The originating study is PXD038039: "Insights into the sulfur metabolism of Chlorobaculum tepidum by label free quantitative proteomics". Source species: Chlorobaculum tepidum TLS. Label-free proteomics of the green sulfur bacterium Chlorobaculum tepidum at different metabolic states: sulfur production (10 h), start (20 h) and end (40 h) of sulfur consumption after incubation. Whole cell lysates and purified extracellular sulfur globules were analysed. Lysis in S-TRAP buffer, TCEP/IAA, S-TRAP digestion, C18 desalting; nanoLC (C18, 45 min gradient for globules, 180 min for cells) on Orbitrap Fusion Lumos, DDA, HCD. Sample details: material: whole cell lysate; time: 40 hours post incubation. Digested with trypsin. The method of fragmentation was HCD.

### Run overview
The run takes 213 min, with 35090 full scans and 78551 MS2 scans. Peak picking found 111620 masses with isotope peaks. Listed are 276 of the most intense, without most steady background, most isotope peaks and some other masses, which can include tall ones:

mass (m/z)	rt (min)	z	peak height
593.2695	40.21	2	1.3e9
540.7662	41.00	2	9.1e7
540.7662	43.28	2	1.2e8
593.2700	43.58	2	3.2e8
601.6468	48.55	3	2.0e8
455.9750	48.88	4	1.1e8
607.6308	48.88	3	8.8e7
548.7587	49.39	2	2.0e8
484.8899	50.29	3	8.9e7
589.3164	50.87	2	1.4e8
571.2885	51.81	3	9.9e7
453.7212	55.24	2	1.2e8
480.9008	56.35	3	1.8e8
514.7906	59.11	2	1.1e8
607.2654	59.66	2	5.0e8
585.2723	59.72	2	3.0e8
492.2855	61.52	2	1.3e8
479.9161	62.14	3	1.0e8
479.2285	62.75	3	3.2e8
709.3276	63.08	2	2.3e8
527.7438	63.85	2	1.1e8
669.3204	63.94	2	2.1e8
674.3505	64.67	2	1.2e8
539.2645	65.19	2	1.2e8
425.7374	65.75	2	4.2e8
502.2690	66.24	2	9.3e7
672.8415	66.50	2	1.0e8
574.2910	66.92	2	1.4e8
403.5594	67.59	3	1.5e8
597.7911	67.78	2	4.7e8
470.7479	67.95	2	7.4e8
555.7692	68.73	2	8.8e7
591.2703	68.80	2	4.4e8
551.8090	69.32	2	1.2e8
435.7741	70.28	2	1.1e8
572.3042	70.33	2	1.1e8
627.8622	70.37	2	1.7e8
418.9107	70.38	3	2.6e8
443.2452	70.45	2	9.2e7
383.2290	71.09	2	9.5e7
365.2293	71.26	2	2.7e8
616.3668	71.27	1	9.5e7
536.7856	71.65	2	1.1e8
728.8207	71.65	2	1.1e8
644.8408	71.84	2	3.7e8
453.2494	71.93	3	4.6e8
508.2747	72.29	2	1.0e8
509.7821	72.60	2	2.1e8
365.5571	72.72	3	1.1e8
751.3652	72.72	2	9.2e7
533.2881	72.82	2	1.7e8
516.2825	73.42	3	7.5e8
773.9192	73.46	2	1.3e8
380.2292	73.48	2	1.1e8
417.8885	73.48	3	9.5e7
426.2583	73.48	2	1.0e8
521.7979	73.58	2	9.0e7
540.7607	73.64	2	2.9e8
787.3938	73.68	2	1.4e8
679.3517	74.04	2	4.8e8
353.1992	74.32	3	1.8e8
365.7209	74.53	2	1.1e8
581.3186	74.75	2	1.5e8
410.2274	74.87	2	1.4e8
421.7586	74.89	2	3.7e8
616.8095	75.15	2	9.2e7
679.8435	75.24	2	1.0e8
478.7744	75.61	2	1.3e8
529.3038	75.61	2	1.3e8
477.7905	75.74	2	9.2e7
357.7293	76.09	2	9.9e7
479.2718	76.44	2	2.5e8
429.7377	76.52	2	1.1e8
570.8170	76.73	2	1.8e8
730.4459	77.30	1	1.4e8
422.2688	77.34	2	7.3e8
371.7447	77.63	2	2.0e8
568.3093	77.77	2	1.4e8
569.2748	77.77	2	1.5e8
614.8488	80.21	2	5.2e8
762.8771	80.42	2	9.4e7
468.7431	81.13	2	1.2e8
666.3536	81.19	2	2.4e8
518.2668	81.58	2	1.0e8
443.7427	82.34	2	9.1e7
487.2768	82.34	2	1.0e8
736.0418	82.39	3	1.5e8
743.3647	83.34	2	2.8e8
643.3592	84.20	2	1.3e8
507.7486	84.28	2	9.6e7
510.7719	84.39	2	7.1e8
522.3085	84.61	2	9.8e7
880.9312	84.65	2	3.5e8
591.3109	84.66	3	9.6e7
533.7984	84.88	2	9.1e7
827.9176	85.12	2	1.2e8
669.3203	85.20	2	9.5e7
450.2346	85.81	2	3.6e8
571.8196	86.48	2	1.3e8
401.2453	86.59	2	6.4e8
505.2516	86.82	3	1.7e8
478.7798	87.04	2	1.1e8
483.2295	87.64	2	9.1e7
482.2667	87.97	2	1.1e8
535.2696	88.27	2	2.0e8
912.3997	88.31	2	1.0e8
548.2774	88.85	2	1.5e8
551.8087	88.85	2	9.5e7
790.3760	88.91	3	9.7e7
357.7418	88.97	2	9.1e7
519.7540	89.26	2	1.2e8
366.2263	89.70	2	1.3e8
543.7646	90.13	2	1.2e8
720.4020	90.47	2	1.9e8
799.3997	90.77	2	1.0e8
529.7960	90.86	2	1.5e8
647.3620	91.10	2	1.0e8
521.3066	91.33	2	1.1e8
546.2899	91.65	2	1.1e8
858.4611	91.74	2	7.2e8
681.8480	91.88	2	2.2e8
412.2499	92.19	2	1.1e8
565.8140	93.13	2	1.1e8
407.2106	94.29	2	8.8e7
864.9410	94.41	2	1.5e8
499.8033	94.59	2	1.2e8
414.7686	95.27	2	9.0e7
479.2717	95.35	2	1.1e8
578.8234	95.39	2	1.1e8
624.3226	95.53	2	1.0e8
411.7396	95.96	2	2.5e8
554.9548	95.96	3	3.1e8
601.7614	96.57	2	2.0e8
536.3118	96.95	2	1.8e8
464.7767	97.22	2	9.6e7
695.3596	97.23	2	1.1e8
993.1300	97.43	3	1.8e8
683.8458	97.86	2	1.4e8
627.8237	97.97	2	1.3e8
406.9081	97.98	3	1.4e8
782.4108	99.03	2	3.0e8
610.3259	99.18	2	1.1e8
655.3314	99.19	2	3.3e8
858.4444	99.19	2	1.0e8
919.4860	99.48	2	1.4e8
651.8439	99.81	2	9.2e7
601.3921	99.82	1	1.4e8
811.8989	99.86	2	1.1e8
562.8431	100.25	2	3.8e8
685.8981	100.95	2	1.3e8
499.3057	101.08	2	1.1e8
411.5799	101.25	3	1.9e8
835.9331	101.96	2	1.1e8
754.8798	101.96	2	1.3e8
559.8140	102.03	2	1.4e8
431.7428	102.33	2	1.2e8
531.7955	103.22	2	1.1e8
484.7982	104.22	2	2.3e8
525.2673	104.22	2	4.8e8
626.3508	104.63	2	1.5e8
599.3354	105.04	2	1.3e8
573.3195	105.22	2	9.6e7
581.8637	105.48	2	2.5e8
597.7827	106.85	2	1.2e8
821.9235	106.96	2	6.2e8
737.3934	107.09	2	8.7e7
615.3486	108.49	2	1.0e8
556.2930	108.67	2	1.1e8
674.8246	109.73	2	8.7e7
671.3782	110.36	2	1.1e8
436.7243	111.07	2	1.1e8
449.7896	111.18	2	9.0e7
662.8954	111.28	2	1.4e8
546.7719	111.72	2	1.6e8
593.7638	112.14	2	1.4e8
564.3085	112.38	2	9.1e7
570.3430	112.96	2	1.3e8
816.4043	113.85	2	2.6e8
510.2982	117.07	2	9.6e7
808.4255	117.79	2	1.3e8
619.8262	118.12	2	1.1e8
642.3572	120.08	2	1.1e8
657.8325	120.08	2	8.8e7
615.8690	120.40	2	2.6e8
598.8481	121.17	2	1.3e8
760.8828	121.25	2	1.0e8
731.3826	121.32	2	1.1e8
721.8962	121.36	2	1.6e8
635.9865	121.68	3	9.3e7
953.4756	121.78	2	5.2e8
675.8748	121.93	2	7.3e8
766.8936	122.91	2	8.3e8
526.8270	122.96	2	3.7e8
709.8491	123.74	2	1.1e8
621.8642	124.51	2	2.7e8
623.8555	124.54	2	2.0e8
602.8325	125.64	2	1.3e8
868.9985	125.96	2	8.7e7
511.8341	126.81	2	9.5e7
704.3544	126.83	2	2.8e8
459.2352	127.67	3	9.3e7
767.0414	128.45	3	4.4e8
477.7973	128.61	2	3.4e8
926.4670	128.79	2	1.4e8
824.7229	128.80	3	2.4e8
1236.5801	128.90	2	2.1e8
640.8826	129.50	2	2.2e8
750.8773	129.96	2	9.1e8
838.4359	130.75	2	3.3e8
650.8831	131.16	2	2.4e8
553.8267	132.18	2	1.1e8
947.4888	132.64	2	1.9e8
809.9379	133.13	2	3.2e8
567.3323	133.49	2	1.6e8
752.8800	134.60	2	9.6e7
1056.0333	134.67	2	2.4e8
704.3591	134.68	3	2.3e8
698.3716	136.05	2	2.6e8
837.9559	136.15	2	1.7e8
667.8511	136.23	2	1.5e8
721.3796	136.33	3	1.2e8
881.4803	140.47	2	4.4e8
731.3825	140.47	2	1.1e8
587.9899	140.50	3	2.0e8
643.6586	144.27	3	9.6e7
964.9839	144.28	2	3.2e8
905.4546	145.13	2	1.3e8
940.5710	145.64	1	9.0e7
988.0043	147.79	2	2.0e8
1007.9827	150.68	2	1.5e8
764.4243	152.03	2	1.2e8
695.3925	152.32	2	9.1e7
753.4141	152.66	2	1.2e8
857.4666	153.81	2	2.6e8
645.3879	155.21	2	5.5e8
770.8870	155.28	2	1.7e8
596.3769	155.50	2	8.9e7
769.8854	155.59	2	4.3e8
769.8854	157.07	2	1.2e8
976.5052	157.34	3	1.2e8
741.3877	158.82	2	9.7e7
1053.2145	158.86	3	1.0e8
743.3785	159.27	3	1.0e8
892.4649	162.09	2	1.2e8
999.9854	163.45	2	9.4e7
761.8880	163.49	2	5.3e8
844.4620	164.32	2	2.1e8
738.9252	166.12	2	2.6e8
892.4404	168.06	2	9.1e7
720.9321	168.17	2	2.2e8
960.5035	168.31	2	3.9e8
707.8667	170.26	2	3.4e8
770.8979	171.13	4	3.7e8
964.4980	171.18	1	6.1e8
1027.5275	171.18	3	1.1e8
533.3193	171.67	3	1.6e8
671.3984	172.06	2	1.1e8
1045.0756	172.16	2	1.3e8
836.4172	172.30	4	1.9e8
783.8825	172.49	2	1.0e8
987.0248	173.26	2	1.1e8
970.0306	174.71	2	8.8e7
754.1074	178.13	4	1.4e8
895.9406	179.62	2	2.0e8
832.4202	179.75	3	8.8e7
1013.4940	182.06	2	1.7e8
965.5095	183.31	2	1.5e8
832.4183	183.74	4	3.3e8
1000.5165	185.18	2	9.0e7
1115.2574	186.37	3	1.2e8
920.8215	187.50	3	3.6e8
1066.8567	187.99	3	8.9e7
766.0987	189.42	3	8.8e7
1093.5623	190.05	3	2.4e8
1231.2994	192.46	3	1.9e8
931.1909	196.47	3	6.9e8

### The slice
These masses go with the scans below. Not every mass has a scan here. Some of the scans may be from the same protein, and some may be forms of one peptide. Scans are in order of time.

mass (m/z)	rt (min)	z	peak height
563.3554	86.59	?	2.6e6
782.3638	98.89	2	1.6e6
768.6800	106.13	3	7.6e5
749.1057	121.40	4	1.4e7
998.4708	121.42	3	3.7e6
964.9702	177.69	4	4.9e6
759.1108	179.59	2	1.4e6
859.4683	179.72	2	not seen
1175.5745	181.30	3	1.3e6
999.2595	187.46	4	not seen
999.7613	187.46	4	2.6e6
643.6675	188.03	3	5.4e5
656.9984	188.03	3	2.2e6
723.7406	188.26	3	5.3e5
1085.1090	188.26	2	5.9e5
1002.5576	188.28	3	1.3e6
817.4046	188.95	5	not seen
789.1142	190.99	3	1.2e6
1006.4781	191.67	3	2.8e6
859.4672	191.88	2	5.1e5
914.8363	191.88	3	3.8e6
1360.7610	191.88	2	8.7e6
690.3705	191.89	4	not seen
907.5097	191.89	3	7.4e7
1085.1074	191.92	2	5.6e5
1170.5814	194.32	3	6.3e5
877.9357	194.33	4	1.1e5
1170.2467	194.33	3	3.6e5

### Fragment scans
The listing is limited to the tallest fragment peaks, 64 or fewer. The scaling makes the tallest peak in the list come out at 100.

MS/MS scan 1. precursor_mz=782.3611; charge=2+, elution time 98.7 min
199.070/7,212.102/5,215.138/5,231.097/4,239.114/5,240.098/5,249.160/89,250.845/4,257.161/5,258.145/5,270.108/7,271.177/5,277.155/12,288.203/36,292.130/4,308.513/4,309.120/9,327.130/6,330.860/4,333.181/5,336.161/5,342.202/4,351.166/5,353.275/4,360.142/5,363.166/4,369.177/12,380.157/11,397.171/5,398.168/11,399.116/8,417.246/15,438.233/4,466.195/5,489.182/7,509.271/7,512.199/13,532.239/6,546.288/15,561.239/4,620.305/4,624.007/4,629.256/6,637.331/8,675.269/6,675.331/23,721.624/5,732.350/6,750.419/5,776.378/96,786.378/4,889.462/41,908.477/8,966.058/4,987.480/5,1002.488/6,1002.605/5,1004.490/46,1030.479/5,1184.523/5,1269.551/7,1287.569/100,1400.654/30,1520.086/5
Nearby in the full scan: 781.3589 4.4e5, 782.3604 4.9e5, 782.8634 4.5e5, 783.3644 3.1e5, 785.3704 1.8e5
Fragment ions: y2 +IR = 288.20, y3 +E = 417.25, y4 +E = 546.29, y5 +E = 675.33, y6 +T = 776.38, y7 +I = 889.46, y8 +D = 1004.49, y11 +N[-17.0265]GE = 1287.57, y12 +L = 1400.65, b2 +YL = 277.16, y2-NH3 = 271.18, y11-H2O = 1269.55, a2 = 249.16, int. IT = 215.14, int. TE = 231.10, int. TEE = 360.14, int. LN[-17.0265]GE = 397.17, int. N[-17.0265]GED = 399.12, int. TEEE = 489.18
Leading candidate: YLN[-17.0265]GEDITEEEIR
Confidence: 0.70
Other contenders: other (0.30)
Source protein: Elongation factor G (fusA-1, Q8KAG9), if the peptide is right

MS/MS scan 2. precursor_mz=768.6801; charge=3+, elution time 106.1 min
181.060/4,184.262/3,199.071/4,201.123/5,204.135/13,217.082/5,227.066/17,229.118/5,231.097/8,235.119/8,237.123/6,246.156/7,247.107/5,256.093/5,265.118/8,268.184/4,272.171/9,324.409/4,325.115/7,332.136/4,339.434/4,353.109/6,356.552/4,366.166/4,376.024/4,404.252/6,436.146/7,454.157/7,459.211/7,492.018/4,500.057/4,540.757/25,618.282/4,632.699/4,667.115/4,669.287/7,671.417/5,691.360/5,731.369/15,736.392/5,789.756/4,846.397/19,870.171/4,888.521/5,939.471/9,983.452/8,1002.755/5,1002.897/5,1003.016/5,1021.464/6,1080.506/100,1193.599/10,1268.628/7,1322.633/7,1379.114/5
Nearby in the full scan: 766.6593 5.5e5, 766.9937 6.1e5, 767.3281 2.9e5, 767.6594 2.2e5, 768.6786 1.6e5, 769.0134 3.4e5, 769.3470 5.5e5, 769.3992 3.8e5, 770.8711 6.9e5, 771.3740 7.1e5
Fragment ions: y2 +AR = 246.16, y5 +ENE = 618.28, y6 +L = 731.37, y7 +D = 846.40, y8 +H = 983.45, y9 +P = 1080.51, y9 2+ = 540.76, y10 +I = 1193.60, y11 +E = 1322.63, b2-H2O = 227.07, a2 = 217.08, int. EV-CO = 201.12, int. EV = 229.12, int. TE = 231.10, int. PH = 235.12, int. TY-CO = 237.12, int. TY-H2O = 247.11, int. TY = 265.12, int. TYT = 366.17, int. TEVE = 459.21
Leading candidate: EDGSTYTEVEIPHDLENEAR
Confidence: 0.90
Source protein: Elongation factor G (fusA-1, Q8KAG9)

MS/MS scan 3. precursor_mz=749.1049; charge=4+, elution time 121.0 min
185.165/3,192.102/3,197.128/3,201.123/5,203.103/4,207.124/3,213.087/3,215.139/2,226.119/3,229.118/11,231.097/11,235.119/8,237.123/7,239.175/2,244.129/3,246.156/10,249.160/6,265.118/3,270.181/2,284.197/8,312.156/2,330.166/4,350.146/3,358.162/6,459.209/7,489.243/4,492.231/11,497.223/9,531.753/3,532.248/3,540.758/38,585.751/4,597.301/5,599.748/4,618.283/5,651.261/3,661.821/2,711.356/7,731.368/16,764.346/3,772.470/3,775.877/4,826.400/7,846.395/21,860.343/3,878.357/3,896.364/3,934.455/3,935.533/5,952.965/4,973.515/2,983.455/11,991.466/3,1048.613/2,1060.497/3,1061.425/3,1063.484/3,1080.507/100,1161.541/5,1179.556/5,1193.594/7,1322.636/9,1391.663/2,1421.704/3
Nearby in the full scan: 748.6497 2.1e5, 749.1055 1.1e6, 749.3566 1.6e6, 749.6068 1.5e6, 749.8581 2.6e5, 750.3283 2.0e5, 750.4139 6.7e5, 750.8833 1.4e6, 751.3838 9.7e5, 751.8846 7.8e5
Compared with scan 2, the neutral mass is about 689.37 Da heavier. Recurring here: that scan's y5, y6, y7, y8, y9, y9 2+, y10 and y11.
Fragment ions: y2 +AR = 246.16, y4 +NE = 489.24, y5 +E = 618.28, y6 +L = 731.37, y7 +D = 846.40, y8 +H = 983.46, y8 2+ = 492.23, y9 +P = 1080.51, y9 2+ = 540.76, y10 +I = 1193.59, y10 2+ = 597.30, y11 +E = 1322.64, y11 2+ = 661.82, y12 +V = 1421.70, y12 2+ = 711.36, y13 2+ +E = 775.88, y14 2+ +T = 826.40, b3 +GII = 284.20, b8 = 934.46, b9 +G = 991.47, b11 +ST = 1179.56, y9-NH3 = 1063.48, y9-H2O 2+ = 531.75, y9-NH3 2+ = 532.25, b10-H2O = 1060.50, b11-H2O = 1161.54, int. EV-CO = 201.12, int. TE-CO = 203.10, int. PH-CO = 207.12, int. TE-H2O = 213.09, int. EV = 229.12, int. TE = 231.10, int. PH = 235.12, int. TY-CO = 237.12, int. DK = 244.13, int. TY = 265.12, int. TEV-H2O = 312.16, int. TEV = 330.17, int. PHD = 350.15, int. EVE = 358.16, int. TEVE = 459.21
Leading candidate: GIIYDKEDGSTYTEVEIPHDLENEAR
Confidence: 0.99
Source protein: Elongation factor G (fusA-1, Q8KAG9)

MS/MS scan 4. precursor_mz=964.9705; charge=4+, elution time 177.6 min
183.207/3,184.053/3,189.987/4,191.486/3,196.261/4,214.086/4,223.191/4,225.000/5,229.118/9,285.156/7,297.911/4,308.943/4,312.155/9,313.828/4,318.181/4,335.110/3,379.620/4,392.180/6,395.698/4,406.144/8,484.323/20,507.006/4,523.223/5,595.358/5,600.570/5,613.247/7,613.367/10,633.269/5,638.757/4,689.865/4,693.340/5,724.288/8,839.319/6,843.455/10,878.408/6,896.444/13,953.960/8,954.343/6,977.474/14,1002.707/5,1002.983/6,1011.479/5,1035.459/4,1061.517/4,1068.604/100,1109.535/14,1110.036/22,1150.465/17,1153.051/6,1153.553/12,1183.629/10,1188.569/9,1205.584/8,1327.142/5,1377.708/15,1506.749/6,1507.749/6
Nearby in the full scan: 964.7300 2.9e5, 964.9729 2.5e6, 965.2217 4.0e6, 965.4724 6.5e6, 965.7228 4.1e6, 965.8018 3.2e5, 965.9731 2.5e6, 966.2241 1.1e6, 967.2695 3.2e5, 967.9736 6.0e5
Fragment ions: y4 = 484.32, y5 +E = 613.37, y7 +TE = 843.46, y9 +PK = 1068.60, y10 +D = 1183.63, y12 +GH = 1377.71, y13 +E = 1506.75, y16 2+ +GEV = 896.44, y17 2+ +D = 953.96, y18 2+ +D = 1011.48, y20 2+ +PV = 1109.54, y21 2+ +S = 1153.05, y22 2+ +A = 1188.57, b3 +GVQ = 285.16, b8 = 878.41, b9 +V = 977.47, b11 +ID = 1205.58, y5-H2O = 595.36, int. LD = 229.12, int. PVD = 312.16, int. IDY = 392.18, int. FM[+15.9949]LD = 523.22, int. PVDDGE = 613.25, y20 2+ isotope = 1110.04, y21 2+ isotope = 1153.55, y13 isotope = 1507.75
Leading candidate: GVQFM[+15.9949]LDAVIDYLASPVDDGEVEGHDPKTEEPIVR
Confidence: 0.99
Source protein: Elongation factor G (fusA-1, Q8KAG9)

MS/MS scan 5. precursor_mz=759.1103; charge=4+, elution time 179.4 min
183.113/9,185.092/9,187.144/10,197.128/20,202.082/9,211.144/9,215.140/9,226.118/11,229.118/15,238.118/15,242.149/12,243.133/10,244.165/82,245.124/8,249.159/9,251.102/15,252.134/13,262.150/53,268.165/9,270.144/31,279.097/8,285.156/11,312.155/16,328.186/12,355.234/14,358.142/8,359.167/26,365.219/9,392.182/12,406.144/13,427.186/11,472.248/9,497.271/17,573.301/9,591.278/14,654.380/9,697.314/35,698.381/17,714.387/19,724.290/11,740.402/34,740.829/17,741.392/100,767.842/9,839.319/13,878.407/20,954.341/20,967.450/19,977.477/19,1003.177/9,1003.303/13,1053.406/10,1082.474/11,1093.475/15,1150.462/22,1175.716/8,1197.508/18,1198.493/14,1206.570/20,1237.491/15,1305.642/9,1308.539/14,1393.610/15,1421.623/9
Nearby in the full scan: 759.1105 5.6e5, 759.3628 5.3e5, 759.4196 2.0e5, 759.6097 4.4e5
Fragment ions: y2 +PK = 244.17, y9 = 967.45, y10 +D = 1082.47, y11 +D = 1197.51, y13 +PV = 1393.61, y13 2+ = 697.31, y14 2+ +S = 740.83, b3 +GVQ = 285.16, b8 = 878.41, b9 +V = 977.48, y15-NH3 2+ = 767.84, int. PVD = 312.16, int. VID = 328.19, int. IDY = 392.18
Leading candidate: GVQFM[+15.9949]LDAVIDYLASPVDDGEVEGHDPK via the M+1 peak
Confidence: 0.90
Source protein: Elongation factor G (fusA-1, Q8KAG9)

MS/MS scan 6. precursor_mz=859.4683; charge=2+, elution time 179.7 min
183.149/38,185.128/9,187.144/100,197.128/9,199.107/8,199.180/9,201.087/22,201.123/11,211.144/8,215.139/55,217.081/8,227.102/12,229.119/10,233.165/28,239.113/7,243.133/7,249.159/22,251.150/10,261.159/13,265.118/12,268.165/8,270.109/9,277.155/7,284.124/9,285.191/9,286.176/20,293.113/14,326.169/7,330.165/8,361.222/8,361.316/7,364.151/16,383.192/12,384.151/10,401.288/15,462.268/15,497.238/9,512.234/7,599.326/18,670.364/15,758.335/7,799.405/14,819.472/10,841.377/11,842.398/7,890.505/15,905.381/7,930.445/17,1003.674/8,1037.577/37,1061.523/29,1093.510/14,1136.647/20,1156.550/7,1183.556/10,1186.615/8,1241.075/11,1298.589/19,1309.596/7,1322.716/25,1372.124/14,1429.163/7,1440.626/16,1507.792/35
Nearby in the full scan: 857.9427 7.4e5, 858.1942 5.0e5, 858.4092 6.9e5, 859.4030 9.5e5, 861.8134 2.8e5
Fragment ions: y3 +LIR = 401.29, y7 = 819.47, y8 +A = 890.51, y9 +F = 1037.58, y10 +V = 1136.65, y12 +GE = 1322.72, y14 +GQ = 1507.79, b2 +PI = 211.14, b3 +G = 268.17, a2 = 183.15
Leading candidate: PIGQGEVFAGFVDLIR
Confidence: 0.99
Source protein: Elongation factor G (fusA-1, Q8KAG9)

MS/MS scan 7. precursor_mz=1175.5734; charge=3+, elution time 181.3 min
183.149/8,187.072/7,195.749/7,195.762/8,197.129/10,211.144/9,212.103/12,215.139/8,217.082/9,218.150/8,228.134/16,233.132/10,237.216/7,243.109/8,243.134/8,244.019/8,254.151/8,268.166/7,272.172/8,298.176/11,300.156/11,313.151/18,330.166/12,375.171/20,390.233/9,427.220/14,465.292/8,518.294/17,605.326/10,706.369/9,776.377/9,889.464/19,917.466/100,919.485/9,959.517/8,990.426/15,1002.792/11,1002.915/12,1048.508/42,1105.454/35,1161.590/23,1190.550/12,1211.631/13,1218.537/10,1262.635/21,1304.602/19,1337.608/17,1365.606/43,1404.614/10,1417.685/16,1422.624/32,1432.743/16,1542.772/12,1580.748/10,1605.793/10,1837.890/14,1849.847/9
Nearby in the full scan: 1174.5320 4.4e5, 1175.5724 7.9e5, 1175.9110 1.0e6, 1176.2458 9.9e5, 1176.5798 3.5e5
Fragment ions: y6 = 776.38, y7 +I = 889.46, y10 +GED = 1190.55, y11 +N = 1304.60, y12 +L = 1417.69, y13 +Y = 1580.75, y15 +EK = 1837.89, b2 +IN = 228.13, b3 +M[+15.9949] = 375.17
Leading candidate: INM[+15.9949]LEAVSELDETLLEKYLNGEDITEEEIR
Confidence: 0.90
Source protein: Elongation factor G (fusA-1, Q8KAG9)

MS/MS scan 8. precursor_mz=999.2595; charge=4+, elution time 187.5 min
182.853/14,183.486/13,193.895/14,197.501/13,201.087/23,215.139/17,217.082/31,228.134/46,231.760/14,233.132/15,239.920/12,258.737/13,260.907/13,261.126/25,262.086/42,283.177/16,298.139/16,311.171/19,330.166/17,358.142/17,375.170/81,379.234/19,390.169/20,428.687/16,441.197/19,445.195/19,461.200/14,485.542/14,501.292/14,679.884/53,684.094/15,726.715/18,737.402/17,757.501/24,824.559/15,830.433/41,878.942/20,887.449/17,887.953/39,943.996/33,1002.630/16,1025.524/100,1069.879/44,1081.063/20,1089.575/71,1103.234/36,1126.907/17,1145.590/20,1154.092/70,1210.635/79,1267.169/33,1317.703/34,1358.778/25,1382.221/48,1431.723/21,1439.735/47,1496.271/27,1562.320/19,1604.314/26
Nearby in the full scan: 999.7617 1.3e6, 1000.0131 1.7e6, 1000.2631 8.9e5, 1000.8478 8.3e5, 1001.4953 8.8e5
Relative to scan 7, this peptide measures about 469.31 Da heavier. Recurring here: that scan's b2 and b3. Moved by the same mass: that scan's y7 to 1358.78 (y11 here).
Fragment ions: y6 = 757.50, y11 = 1358.78, y11 2+ = 679.88, y12 2+ +D = 737.40, y14 2+ +GE = 830.43, y15 2+ +N = 887.45, y16 2+ +L = 944.00, y17 2+ +Y = 1025.52, y18 2+ +K = 1089.58, y18 3+ = 726.72, y19 2+ +E = 1154.09, y20 2+ +L = 1210.64, y21 2+ +L = 1267.17, y22 2+ +T = 1317.70, y23 2+ +E = 1382.22, y24 2+ +D = 1439.74, y25 2+ +L = 1496.27, y27 2+ +SE = 1604.31, y27 3+ = 1069.88, b2 +IN = 228.13, b3 +M[+15.9949] = 375.17, y15-NH3 2+ = 878.94, y18-NH3 2+ = 1081.06, y19-NH3 2+ = 1145.59, b3-CH4SO = 311.17, b3-NH3 = 358.14, int. EA = 201.09, int. TL = 215.14, int. SE = 217.08, int. M[+15.9949]L-CO = 233.13, int. M[+15.9949]L = 261.13, int. NM[+15.9949] = 262.09, int. SEL = 330.17, int. M[+15.9949]LE = 390.17, int. SELD = 445.20
Leading candidate: INM[+15.9949]LEAVSELDETLLEKYLNGEDITEEEIRTVLR
Confidence: 0.99
Source protein: Elongation factor G (fusA-1, Q8KAG9)

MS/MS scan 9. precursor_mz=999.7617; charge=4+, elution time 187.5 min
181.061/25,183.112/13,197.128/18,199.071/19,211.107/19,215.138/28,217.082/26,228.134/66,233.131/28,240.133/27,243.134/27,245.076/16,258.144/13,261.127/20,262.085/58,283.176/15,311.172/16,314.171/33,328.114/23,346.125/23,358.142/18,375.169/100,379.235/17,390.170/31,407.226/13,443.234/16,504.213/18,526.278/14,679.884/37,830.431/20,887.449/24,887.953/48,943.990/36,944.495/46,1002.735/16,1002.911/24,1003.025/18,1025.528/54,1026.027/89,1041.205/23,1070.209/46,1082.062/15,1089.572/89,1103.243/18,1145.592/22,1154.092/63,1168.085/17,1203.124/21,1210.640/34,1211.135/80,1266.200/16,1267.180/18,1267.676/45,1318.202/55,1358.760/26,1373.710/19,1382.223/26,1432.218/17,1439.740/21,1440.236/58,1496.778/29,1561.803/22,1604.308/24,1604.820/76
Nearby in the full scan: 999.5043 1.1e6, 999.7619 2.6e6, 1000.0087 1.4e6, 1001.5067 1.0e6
Fragment ions: y11 = 1358.76, y11 2+ = 679.88, y14 2+ +GED = 830.43, y15 2+ +N = 887.45, y16 2+ +L = 943.99, y17 2+ +Y = 1025.53, y18 2+ +K = 1089.57, y19 2+ +E = 1154.09, y20 2+ +L = 1210.64, y21 2+ +L = 1267.18, y23 2+ +ET = 1382.22, y24 2+ +D = 1439.74, y27 2+ +SEL = 1604.31, b2 +IN = 228.13, b3 +M[+15.9949] = 375.17, b20 2+ = 1168.09, y19-NH3 2+ = 1145.59, y23-NH3 2+ = 1373.71, b2-NH3 = 211.11, b3-CH4SO = 311.17, b3-NH3 = 358.14, int. AVS-H2O = 240.13, int. AVS = 258.14, int. LEA = 314.17, int. DET-H2O = 328.11, int. DET = 346.13, int. M[+15.9949]LE = 390.17, int. NM[+15.9949]LE = 504.21, y15 2+ isotope = 887.95, y16 2+ isotope = 944.50, y17 2+ isotope = 1026.03, y20 2+ isotope = 1211.14, y21 2+ isotope = 1267.68, y24 2+ isotope = 1440.24, y27 2+ isotope = 1604.82
Leading candidate: INM[+15.9949]LEAVSELDETLLEKYLNGEDITEEEIRTVLR via the M+2 peak
Confidence: 0.90
Source protein: Elongation factor G (fusA-1, Q8KAG9)

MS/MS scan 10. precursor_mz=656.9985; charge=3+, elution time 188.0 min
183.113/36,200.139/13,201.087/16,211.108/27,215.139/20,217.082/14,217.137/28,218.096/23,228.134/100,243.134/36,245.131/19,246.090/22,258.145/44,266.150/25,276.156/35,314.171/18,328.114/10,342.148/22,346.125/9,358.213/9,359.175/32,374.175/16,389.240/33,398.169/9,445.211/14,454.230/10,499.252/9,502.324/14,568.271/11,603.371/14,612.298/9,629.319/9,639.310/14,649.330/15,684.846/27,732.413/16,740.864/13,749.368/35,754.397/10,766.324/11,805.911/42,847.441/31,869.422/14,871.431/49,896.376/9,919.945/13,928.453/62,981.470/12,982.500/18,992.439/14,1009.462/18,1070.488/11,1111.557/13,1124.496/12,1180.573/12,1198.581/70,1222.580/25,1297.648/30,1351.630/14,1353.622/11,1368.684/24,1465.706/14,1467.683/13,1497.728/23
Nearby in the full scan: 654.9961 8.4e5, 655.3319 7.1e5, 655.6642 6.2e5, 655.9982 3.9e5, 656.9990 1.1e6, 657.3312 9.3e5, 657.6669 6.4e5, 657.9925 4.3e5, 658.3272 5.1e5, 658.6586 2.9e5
Fragment ions: y2 +EK = 276.16, y3 +L = 389.24, y4 +L = 502.32, y5 +T = 603.37, y6 +E = 732.41, y7 +D = 847.44, y9 +E[+21.9819]L = 1111.56, y10 +S = 1198.58, y11 +V = 1297.65, y11 2+ = 649.33, y12 +A = 1368.68, y12 2+ = 684.85, y13 +E = 1497.73, y13 2+ = 749.37, y14 2+ +L = 805.91, y15 2+ +M = 871.43, y16 2+ +N = 928.45, b2 +IN = 228.13, b3 +M = 359.18, b9 = 1009.46, y2-H2O = 258.15, y10-H2O = 1180.57, y16-NH3 2+ = 919.95, b2-NH3 = 211.11, b3-NH3 = 342.15, b9-NH3 = 992.44, a2 = 200.14, a9 = 981.47, int. EA = 201.09, int. TL = 215.14, int. ML-CO = 217.14, int. NM-CO = 218.10, int. LE = 243.13, int. ML = 245.13, int. NM = 246.09, int. LEA = 314.17, int. DET-H2O = 328.11, int. DET = 346.13, int. MLE = 374.18, int. MLEA = 445.21
Leading candidate: INMLEAVSELDETLLEK with a sodium ion in place of a proton (+21.982 Da) (unlocalised)
Confidence: 0.90
Source protein: Elongation factor G (fusA-1, Q8KAG9)

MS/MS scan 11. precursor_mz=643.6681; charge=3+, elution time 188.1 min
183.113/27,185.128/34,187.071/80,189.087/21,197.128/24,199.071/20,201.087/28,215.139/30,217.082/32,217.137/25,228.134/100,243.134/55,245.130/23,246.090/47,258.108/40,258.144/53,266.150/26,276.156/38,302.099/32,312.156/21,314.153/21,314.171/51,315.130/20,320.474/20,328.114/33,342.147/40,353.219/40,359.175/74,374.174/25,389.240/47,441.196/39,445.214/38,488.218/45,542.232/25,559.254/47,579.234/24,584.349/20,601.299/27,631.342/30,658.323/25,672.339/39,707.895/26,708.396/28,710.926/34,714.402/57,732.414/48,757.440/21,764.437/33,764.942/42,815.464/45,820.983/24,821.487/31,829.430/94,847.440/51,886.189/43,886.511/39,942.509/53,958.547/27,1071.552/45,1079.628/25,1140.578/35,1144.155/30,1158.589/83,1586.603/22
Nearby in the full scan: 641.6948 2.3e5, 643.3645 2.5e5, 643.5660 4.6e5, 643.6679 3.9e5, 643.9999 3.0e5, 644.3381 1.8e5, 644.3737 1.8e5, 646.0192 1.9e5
Fragment ions: no assignments
Leading candidate: unknown

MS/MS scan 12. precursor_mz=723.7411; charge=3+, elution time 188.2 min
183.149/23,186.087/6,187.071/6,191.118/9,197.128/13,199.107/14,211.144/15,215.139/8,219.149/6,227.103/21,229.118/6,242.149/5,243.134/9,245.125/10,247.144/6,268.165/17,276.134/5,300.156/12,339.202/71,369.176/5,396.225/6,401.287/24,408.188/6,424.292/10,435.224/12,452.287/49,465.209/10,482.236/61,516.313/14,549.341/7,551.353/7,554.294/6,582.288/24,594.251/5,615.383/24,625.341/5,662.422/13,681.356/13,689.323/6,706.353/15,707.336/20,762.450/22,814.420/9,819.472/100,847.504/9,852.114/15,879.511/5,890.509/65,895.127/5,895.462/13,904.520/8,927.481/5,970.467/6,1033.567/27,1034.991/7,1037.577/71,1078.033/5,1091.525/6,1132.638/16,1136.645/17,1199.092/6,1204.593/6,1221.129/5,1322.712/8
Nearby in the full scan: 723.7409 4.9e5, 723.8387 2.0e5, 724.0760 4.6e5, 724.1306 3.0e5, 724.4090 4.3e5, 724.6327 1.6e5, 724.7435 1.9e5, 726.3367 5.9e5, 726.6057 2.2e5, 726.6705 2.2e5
Relative to scan 6, this peptide measures about 451.28 Da heavier. Recurring here: scan 6's b2, y3, y7, y8, y9, y10 and y12.
Fragment ions: y3 +LIR = 401.29, y4 +D = 516.31, y5 +V = 615.38, y6 +F = 762.45, y7 +G = 819.47, y8 +A = 890.51, y9 +F = 1037.58, y10 +V = 1136.65, y12 +GE = 1322.71, b2 +PI = 211.14, b3 +Q = 339.20, b4 +I = 452.29, b5 +P = 549.34, b6 +I = 662.42, b8 +GQ = 847.50, b9 +G = 904.52, b10 +E = 1033.57, b11 +V = 1132.64, a2 = 183.15, a4 = 424.29, int. GQ = 186.09, int. GE = 187.07, int. VF-CO = 219.15, int. EV = 229.12, int. IQ = 242.15, int. VF = 247.14, int. PIG = 268.17, int. FAG = 276.13, int. PIGQ = 396.23, int. PIGQGE = 582.29
Leading candidate: PIQIPIGQGEVFAGFVDLIR
Confidence: 0.99
Source protein: Elongation factor G (fusA-1, Q8KAG9)

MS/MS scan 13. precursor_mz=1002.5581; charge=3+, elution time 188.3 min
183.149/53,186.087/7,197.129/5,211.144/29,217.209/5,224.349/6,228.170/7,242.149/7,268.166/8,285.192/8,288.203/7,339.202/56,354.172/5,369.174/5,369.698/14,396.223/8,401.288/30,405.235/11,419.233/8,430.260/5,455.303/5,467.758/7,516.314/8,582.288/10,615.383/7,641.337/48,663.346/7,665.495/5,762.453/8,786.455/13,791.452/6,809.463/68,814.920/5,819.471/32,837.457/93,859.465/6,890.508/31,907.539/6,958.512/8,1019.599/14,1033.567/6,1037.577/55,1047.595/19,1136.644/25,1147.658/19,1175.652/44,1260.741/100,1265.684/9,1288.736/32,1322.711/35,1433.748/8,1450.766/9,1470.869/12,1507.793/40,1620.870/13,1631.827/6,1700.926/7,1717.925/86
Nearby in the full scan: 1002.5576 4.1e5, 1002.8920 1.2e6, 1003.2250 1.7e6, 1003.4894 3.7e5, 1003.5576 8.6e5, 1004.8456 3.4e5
Compared with scan 12, the neutral mass is about 836.45 Da heavier. The two peak together, so the shorter may have broken off the longer in the ion source. Recurring here: scan 12's y4, y5, y6, y7, y8, y9, y10 and y12. Shifted by that mass: that scan's b2 to 1047.60 (b10 here), b3 to 1175.65 (b11 here), b4 to 1288.74 (b12 here).
Fragment ions: y2 +IR = 288.20, y3 +L = 401.29, y4 +D = 516.31, y5 +V = 615.38, y6 +F = 762.45, y7 +G = 819.47, y8 +A = 890.51, y9 +F = 1037.58, y10 +V = 1136.64, y11 +E = 1265.68, y12 +G = 1322.71, y13 +Q = 1450.77, y14 +G = 1507.79, y15 +I = 1620.87, y16 +P = 1717.93, y16 2+ = 859.47, b6 = 641.34, b7 2+ +P = 369.70, b8 +V = 837.46, b8 2+ = 419.23, b9 2+ +P = 467.76, b10 +I = 1047.60, b11 +Q = 1175.65, b12 +I = 1288.74, y13-NH3 = 1433.75, a8 = 809.46, a10 = 1019.60, a11 = 1147.66, a12 = 1260.74, int. PI-CO = 183.15, int. AN = 186.09, int. PV = 197.13, int. PI = 211.14, int. IQ = 242.15, int. PIG = 268.17, int. PIQ = 339.20, int. PIGQ = 396.22, int. PIGQGE = 582.29
Leading candidate: ERLGANPVPIQIPIGQGEVFAGFVDLIR
Confidence: 0.98
Source protein: Elongation factor G (fusA-1, Q8KAG9)

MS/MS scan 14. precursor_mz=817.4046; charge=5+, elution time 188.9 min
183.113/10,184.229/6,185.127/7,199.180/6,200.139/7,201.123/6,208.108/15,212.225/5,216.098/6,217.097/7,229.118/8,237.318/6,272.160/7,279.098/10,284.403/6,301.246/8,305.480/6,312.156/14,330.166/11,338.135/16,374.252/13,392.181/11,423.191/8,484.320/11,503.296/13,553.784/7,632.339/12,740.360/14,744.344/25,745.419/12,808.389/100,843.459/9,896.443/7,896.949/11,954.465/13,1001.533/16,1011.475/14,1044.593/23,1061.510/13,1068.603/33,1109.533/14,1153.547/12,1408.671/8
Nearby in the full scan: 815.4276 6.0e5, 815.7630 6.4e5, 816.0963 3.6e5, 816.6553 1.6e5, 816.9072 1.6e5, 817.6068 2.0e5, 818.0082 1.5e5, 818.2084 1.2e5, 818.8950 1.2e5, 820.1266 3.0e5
Compared with scan 4, this peptide measures about 226.13 Da heavier. Shared peaks include scan 4's y4, y7, y9, y16 2+, y18 2+ and y20 2+.
Fragment ions: y4 = 484.32, y7 +TEE = 843.46, y9 +PK = 1068.60, y16 2+ = 896.44, y18 2+ +DD = 1011.48, y20 2+ +PV = 1109.53, y16 2+ isotope = 896.95
Leading candidate: NKGVQFMLDAVIDYLASPVDDGEVEGHDPKTEEPIVR
Confidence: 0.60
Other contenders: other (0.40)
Source protein: Elongation factor G (fusA-1, Q8KAG9), if the peptide is right

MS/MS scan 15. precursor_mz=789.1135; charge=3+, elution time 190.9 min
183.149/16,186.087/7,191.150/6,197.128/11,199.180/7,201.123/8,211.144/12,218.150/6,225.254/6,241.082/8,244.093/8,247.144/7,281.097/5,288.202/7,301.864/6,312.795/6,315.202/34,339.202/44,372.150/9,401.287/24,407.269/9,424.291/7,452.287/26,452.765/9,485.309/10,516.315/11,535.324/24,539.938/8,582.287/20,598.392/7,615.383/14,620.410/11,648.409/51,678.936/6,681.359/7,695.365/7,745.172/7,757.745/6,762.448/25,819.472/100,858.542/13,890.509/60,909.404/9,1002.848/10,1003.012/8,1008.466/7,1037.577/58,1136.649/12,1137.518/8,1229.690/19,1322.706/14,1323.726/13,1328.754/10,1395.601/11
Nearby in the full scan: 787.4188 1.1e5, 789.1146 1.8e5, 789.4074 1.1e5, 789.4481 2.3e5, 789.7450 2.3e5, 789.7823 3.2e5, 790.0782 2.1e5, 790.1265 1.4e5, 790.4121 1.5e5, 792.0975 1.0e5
Compared with scan 12, the neutral mass is about 196.12 Da heavier. Shared peaks include scan 12's y4, y5, y6, y7, y8, y9, y10 and y12. Shifted by that mass: scan 12's b2 to 407.27 (b4 here), b3 to 535.32 (b5 here), b4 to 648.41 (b6 here), b6 to 858.54 (b8 here), b10 to 1229.69 (b12 here).
Fragment ions: y2 +IR = 288.20, y3 +L = 401.29, y4 +D = 516.32, y5 +V = 615.38, y6 +F = 762.45, y7 +G = 819.47, y8 +A = 890.51, y9 +F = 1037.58, y10 +V = 1136.65, y12 +GE = 1322.71, b2 +PV = 197.13, b4 +PI = 407.27, b5 +Q = 535.32, b6 +I = 648.41, b8 +PI = 858.54, b12 = 1229.69, b13 +V = 1328.75, a6 = 620.41, int. PI-CO = 183.15, int. GQ = 186.09, int. PI = 211.14, int. VF = 247.14, int. PIQ = 339.20, int. GQGE = 372.15, int. PIQI = 452.29, int. PIGQGE = 582.29
Leading candidate: PVPIQIPIGQGEVFAGFVDLIR
Confidence: 0.99
Source protein: Elongation factor G (fusA-1, Q8KAG9)

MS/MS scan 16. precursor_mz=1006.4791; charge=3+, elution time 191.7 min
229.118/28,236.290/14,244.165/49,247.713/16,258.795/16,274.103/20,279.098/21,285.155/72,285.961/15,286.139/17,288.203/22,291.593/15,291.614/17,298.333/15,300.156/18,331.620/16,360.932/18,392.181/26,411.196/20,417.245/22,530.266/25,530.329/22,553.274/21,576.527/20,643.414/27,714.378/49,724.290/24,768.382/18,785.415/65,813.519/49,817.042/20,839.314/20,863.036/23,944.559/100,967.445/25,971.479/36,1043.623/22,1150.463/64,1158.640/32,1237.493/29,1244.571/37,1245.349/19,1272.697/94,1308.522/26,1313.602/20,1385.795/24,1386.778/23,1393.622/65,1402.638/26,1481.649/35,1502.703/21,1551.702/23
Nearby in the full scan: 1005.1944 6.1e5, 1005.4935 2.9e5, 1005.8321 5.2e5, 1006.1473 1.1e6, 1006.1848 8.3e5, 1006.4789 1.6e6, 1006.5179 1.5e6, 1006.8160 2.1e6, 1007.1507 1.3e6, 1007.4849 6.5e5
Fragment ions: y2 +PK = 244.17, y5 +GHD = 553.27, y9 = 967.45, y13 = 1393.62, y15 +AS = 1551.70, b3 +GVQ = 285.16
Leading candidate: GVQFMLDAVIDYLASPVDDGEVEGHDPK via the M+1 peak
Confidence: 0.60
Other contenders: other (0.40)
Source protein: Elongation factor G (fusA-1, Q8KAG9), if the peptide is right

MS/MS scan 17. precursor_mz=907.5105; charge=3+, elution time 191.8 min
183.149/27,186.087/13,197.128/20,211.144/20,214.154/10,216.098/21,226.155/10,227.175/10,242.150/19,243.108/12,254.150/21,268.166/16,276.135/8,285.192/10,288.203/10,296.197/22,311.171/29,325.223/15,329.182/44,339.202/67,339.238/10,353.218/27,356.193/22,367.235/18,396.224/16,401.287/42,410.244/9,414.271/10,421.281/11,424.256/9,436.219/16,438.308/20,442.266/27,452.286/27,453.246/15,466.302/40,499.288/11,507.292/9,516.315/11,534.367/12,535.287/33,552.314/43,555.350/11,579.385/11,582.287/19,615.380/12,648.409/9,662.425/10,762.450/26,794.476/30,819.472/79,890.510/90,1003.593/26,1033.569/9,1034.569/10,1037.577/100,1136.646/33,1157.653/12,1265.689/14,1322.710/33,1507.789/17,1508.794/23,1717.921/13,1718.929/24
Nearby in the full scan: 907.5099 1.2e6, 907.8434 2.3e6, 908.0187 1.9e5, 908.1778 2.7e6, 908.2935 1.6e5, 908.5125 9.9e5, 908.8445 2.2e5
Compared with scan 13, the neutral mass is about 285.14 Da lighter. Shared peaks include that scan's y5, y7, y9, y10, y11, y12, y14 and y16. Shifted by that mass: that scan's b6 to 356.19 (b4 here), b8 to 552.31 (b6 here), b10 to 762.45 (b8 here), b11 to 890.51 (b9 here), b12 to 1003.59 (b10 here).
Fragment ions: y2 +IR = 288.20, y3 +L = 401.29, y4 +D = 516.32, y5 +V = 615.38, y7 +GF = 819.47, y7 2+ = 410.24, y9 +FA = 1037.58, y10 +V = 1136.65, y11 +E = 1265.69, y12 +G = 1322.71, y14 +GQ = 1507.79, y16 +PI = 1717.92, b3 +LGA = 242.15, b4 +N = 356.19, b5 +P = 453.25, b6 +V = 552.31, b8 +PI = 762.45, b9 +Q = 890.51, b10 +I = 1003.59, y4-NH3 = 499.29, b5-NH3 = 436.22, b6-NH3 = 535.29, a3 = 214.15, int. PI-CO = 183.15, int. AN = 186.09, int. PV = 197.13, int. PI = 211.14, int. LI = 227.18, int. GAN = 243.11, int. PIG = 268.17, int. FAG = 276.14, int. NPV = 311.17, int. PIQ = 339.20, int. PIGQ = 396.22, int. PIQI = 452.29, int. PIGQGE = 582.29, int. PVPIQI = 648.41, int. PIQIPI = 662.43, y14 isotope = 1508.79, y16 isotope = 1718.93
Leading candidate: LGANPVPIQIPIGQGEVFAGFVDLIR
Confidence: 0.99
Source protein: Elongation factor G (fusA-1, Q8KAG9)

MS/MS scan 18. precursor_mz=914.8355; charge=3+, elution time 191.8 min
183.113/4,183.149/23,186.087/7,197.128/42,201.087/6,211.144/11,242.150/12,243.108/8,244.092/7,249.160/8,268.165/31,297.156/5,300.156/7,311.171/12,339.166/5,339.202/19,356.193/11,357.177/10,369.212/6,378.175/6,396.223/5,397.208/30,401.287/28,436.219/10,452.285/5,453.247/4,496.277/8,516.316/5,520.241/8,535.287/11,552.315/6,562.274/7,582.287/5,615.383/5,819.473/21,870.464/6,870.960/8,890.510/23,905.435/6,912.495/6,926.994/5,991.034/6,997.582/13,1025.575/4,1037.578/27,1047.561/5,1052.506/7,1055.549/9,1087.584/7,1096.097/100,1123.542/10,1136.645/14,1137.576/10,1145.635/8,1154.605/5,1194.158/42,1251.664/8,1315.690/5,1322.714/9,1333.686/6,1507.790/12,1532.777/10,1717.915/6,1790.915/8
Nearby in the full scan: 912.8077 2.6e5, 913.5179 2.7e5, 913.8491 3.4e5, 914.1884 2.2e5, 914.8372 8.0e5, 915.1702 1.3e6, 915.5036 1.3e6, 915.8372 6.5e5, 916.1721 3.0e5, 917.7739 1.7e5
Fragment ions: no assignments
Leading candidate: unidentified

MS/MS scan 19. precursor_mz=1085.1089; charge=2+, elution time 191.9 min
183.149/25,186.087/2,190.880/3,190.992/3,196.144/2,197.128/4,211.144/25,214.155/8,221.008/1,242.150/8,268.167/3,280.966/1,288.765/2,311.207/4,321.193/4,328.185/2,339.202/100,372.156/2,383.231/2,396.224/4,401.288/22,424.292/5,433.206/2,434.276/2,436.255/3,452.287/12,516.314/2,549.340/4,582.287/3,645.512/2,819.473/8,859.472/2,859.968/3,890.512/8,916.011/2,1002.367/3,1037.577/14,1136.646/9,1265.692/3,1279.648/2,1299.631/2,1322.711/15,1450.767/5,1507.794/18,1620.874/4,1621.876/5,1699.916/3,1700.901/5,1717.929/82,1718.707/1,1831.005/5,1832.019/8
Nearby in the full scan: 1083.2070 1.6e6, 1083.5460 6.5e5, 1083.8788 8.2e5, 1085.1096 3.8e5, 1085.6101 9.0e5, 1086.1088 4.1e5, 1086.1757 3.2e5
The same neutral mass as scan 12, in a different charge state, but 4 min later. The peaks in common include scan 12's b5, y3, y4, y7, y8, y9, y10 and y12.
Fragment ions: y3 +LIR = 401.29, y4 +D = 516.31, y7 +GFV = 819.47, y8 +A = 890.51, y9 +F = 1037.58, y10 +V = 1136.65, y11 +E = 1265.69, y12 +G = 1322.71, y13 +Q = 1450.77, y14 +G = 1507.79, y15 +I = 1620.87, y16 +P = 1717.93, y16 2+ = 859.47, y17 +I = 1831.01, y17 2+ = 916.01, b2 +PI = 211.14, b3 +Q = 339.20, b4 +I = 452.29, b5 +P = 549.34, y16-H2O = 1699.92, y16-NH3 = 1700.90, b3-H2O = 321.19, b4-H2O = 434.28, a2 = 183.15, a3 = 311.21, a4 = 424.29, int. GQ = 186.09, int. IQ-CO = 214.16, int. IQ = 242.15, int. PIG = 268.17, int. VDL = 328.19, int. PIGQ = 396.22, int. GEVF = 433.21, int. PIGQGE = 582.29, y16 2+ isotope = 859.97, y15 isotope = 1621.88, y17 isotope = 1832.02
Leading candidate: PIQIPIGQGEVFAGFVDLIR
Confidence: 0.99
Source protein: Elongation factor G (fusA-1, Q8KAG9)

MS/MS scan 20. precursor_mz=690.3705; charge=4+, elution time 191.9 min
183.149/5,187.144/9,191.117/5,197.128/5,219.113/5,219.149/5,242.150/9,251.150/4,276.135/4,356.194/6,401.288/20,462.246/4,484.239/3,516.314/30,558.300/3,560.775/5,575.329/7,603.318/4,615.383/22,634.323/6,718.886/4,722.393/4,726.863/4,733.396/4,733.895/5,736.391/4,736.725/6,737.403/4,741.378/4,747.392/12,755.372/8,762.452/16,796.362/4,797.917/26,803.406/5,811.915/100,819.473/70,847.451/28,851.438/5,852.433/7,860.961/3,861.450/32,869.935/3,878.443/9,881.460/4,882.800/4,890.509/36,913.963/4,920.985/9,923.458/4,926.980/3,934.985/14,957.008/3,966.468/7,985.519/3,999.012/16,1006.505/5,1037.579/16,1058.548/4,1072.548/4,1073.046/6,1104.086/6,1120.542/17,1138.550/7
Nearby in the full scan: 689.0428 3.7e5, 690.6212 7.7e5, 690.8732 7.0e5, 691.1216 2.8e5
Fragment ions: y3 +LIR = 401.29, y4 +D = 516.31, y5 +V = 615.38, y7 +GF = 819.47, y9 +FA = 1037.58, y16 2+ = 878.44, y17 2+ +I = 934.99, y18 2+ +Q = 999.01, y20 2+ +PI = 1104.09, b3 +LGA = 242.15, b4 +N = 356.19, b8 = 762.45, b9 +Q = 890.51, y16-NH3 2+ = 869.94, int. FAG = 276.14
Leading candidate: LGANPVPIQIPIGQGEVFAGFVDLIR and a calcium ion in place of two protons (+37.947 Da), position not fixed by the fragments
Confidence: 0.40
Other contenders: other (0.60)
Source protein: Elongation factor G (fusA-1, Q8KAG9), if the peptide is right

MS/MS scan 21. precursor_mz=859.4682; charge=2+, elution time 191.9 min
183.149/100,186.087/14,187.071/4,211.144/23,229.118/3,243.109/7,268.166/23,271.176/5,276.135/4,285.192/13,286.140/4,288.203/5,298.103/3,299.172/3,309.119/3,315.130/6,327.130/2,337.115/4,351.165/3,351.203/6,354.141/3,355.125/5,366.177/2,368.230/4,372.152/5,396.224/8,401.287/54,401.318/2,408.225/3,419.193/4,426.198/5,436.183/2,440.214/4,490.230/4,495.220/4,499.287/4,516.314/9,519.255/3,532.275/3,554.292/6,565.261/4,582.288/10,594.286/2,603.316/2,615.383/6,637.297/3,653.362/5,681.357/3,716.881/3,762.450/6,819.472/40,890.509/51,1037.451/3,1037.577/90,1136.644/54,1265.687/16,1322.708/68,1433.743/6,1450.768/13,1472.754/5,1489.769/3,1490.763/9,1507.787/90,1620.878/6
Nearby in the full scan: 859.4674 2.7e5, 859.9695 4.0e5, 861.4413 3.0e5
Same precursor as scan 6, but 12 min later. The peaks in common include scan 6's b3, y3, y7, y8, y9, y10, y12 and y14.
Fragment ions: y2 +IR = 288.20, y3 +L = 401.29, y4 +D = 516.31, y5 +V = 615.38, y6 +F = 762.45, y7 +G = 819.47, y8 +A = 890.51, y9 +F = 1037.58, y10 +V = 1136.64, y11 +E = 1265.69, y12 +G = 1322.71, y13 +Q = 1450.77, y14 +G = 1507.79, y15 +I = 1620.88, b2 +PI = 211.14, b3 +G = 268.17, b4 +Q = 396.22, b6 +GE = 582.29, b7 +V = 681.36, y2-NH3 = 271.18, y4-NH3 = 499.29, y13-NH3 = 1433.74, y13-H2O 2+ = 716.88, y14-H2O = 1489.77, y14-NH3 = 1490.76, b6-NH3 = 565.26, a2 = 183.15, a4 = 368.23, a6 = 554.29, a7 = 653.36, int. GQ = 186.09, int. GE = 187.07, int. EV = 229.12, int. GQG = 243.11, int. FAG = 276.14, int. GEV = 286.14, int. IGQ = 299.17, int. QGE = 315.13, int. GQGE = 372.15, int. GFVD = 419.19
Leading candidate: PIGQGEVFAGFVDLIR
Confidence: 0.99
Source protein: Elongation factor G (fusA-1, Q8KAG9)

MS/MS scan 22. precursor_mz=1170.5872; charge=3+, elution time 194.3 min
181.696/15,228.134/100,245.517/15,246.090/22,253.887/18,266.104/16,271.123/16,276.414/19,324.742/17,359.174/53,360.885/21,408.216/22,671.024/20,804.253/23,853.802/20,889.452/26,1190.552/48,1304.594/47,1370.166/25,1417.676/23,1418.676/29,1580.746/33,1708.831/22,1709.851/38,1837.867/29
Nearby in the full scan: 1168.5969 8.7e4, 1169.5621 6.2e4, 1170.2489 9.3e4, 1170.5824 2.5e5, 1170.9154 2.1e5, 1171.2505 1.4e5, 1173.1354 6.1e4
Fragment ions: y7 = 889.45, y10 +GED = 1190.55, y11 +N = 1304.59, y12 +L = 1417.68, y13 +Y = 1580.75, y14 +K = 1708.83, y15 +E = 1837.87, b2 +IN = 228.13, b3 +M = 359.17, int. NM = 246.09, y12 isotope = 1418.68
Leading candidate: INMLEAVSELDETLLEKYLNGEDITEEEIR via the M+1 peak
Confidence: 0.90
Source protein: Elongation factor G (fusA-1, Q8KAG9)

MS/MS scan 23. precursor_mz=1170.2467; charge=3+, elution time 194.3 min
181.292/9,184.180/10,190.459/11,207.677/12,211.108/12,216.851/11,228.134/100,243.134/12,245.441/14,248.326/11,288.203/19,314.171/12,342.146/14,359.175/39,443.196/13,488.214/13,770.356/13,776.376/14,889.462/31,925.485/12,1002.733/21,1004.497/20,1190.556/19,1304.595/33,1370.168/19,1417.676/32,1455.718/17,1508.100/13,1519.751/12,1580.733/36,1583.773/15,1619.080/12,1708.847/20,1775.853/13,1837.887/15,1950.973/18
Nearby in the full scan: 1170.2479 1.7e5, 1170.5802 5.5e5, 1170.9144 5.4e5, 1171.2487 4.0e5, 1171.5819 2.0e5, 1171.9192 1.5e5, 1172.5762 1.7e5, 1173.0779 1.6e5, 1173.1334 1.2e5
Compared with scan 7, the neutral mass is about 15.98 Da lighter. The peaks in common include scan 7's b2, y6, y7, y10, y11, y12, y13 and y15.
Fragment ions: y2 +IR = 288.20, y6 = 776.38, y7 +I = 889.46, y8 +D = 1004.50, y10 +GE = 1190.56, y11 +N = 1304.60, y12 +L = 1417.68, y13 +Y = 1580.73, y14 +K = 1708.85, y15 +E = 1837.89, y16 +L = 1950.97, b2 +IN = 228.13, b3 +M = 359.18, b2-NH3 = 211.11, b3-NH3 = 342.15, int. LE = 243.13, int. LEA = 314.17, int. NMLE = 488.21
Leading candidate: INMLEAVSELDETLLEKYLNGEDITEEEIR
Confidence: 0.90
Source protein: Elongation factor G (fusA-1, Q8KAG9)

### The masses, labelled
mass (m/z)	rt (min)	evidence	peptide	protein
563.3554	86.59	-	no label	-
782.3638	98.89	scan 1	YLN[-17.0265]GEDITEEEIR (uncertain)	fusA-1, if the peptide is right
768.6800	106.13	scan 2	EDGSTYTEVEIPHDLENEAR	fusA-1
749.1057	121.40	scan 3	GIIYDKEDGSTYTEVEIPHDLENEAR	fusA-1
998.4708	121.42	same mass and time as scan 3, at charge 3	GIIYDKEDGSTYTEVEIPHDLENEAR	fusA-1
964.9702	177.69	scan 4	GVQFM[+15.9949]LDAVIDYLASPVDDGEVEGHDPKTEEPIVR	fusA-1
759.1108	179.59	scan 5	GVQFM[+15.9949]LDAVIDYLASPVDDGEVEGHDPK via the M+1 peak	fusA-1
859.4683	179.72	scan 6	PIGQGEVFAGFVDLIR	fusA-1
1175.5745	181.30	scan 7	INM[+15.9949]LEAVSELDETLLEKYLNGEDITEEEIR	fusA-1
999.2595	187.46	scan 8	INM[+15.9949]LEAVSELDETLLEKYLNGEDITEEEIRTVLR	fusA-1
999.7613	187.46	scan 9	INM[+15.9949]LEAVSELDETLLEKYLNGEDITEEEIRTVLR via the M+2 peak	fusA-1
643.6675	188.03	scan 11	no label	-
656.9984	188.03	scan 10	INMLEAVSELDETLLEK with a sodium ion in place of a proton (+21.982 Da) (unlocalised)	fusA-1
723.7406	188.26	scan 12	PIQIPIGQGEVFAGFVDLIR	fusA-1
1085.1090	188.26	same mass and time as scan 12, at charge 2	PIQIPIGQGEVFAGFVDLIR	fusA-1
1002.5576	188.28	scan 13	ERLGANPVPIQIPIGQGEVFAGFVDLIR	fusA-1
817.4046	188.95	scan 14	NKGVQFMLDAVIDYLASPVDDGEVEGHDPKTEEPIVR (uncertain)	fusA-1, if the peptide is right
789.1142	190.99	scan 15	PVPIQIPIGQGEVFAGFVDLIR	fusA-1
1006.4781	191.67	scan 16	GVQFMLDAVIDYLASPVDDGEVEGHDPK via the M+1 peak (uncertain)	fusA-1, if the peptide is right
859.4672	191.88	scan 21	PIGQGEVFAGFVDLIR	fusA-1
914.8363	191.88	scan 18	no label	-
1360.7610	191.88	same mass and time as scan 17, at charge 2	LGANPVPIQIPIGQGEVFAGFVDLIR	fusA-1
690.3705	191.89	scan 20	LGANPVPIQIPIGQGEVFAGFVDLIR with a calcium ion in place of two protons (+37.947 Da) (unlocalised) (only a guess)	fusA-1, if the peptide is right
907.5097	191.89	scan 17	LGANPVPIQIPIGQGEVFAGFVDLIR	fusA-1
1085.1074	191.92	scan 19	PIQIPIGQGEVFAGFVDLIR	fusA-1
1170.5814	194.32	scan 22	INMLEAVSELDETLLEKYLNGEDITEEEIR via the M+1 peak	fusA-1
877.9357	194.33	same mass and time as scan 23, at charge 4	INMLEAVSELDETLLEKYLNGEDITEEEIR	fusA-1
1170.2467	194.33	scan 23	INMLEAVSELDETLLEKYLNGEDITEEEIR	fusA-1

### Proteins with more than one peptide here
- Scans 2, 3, 4, 5, 6, 7, 8, 9, 10, 12, 13, 15, 17, 19, 21, 22 and 23: 12 peptides of Elongation factor G (fusA-1, Q8KAG9). These scans cover residues 162-189, 192-217, 221-254 and 275-309 of its 704 residues. Scans 1, 14, 16 and 20 may belong here too.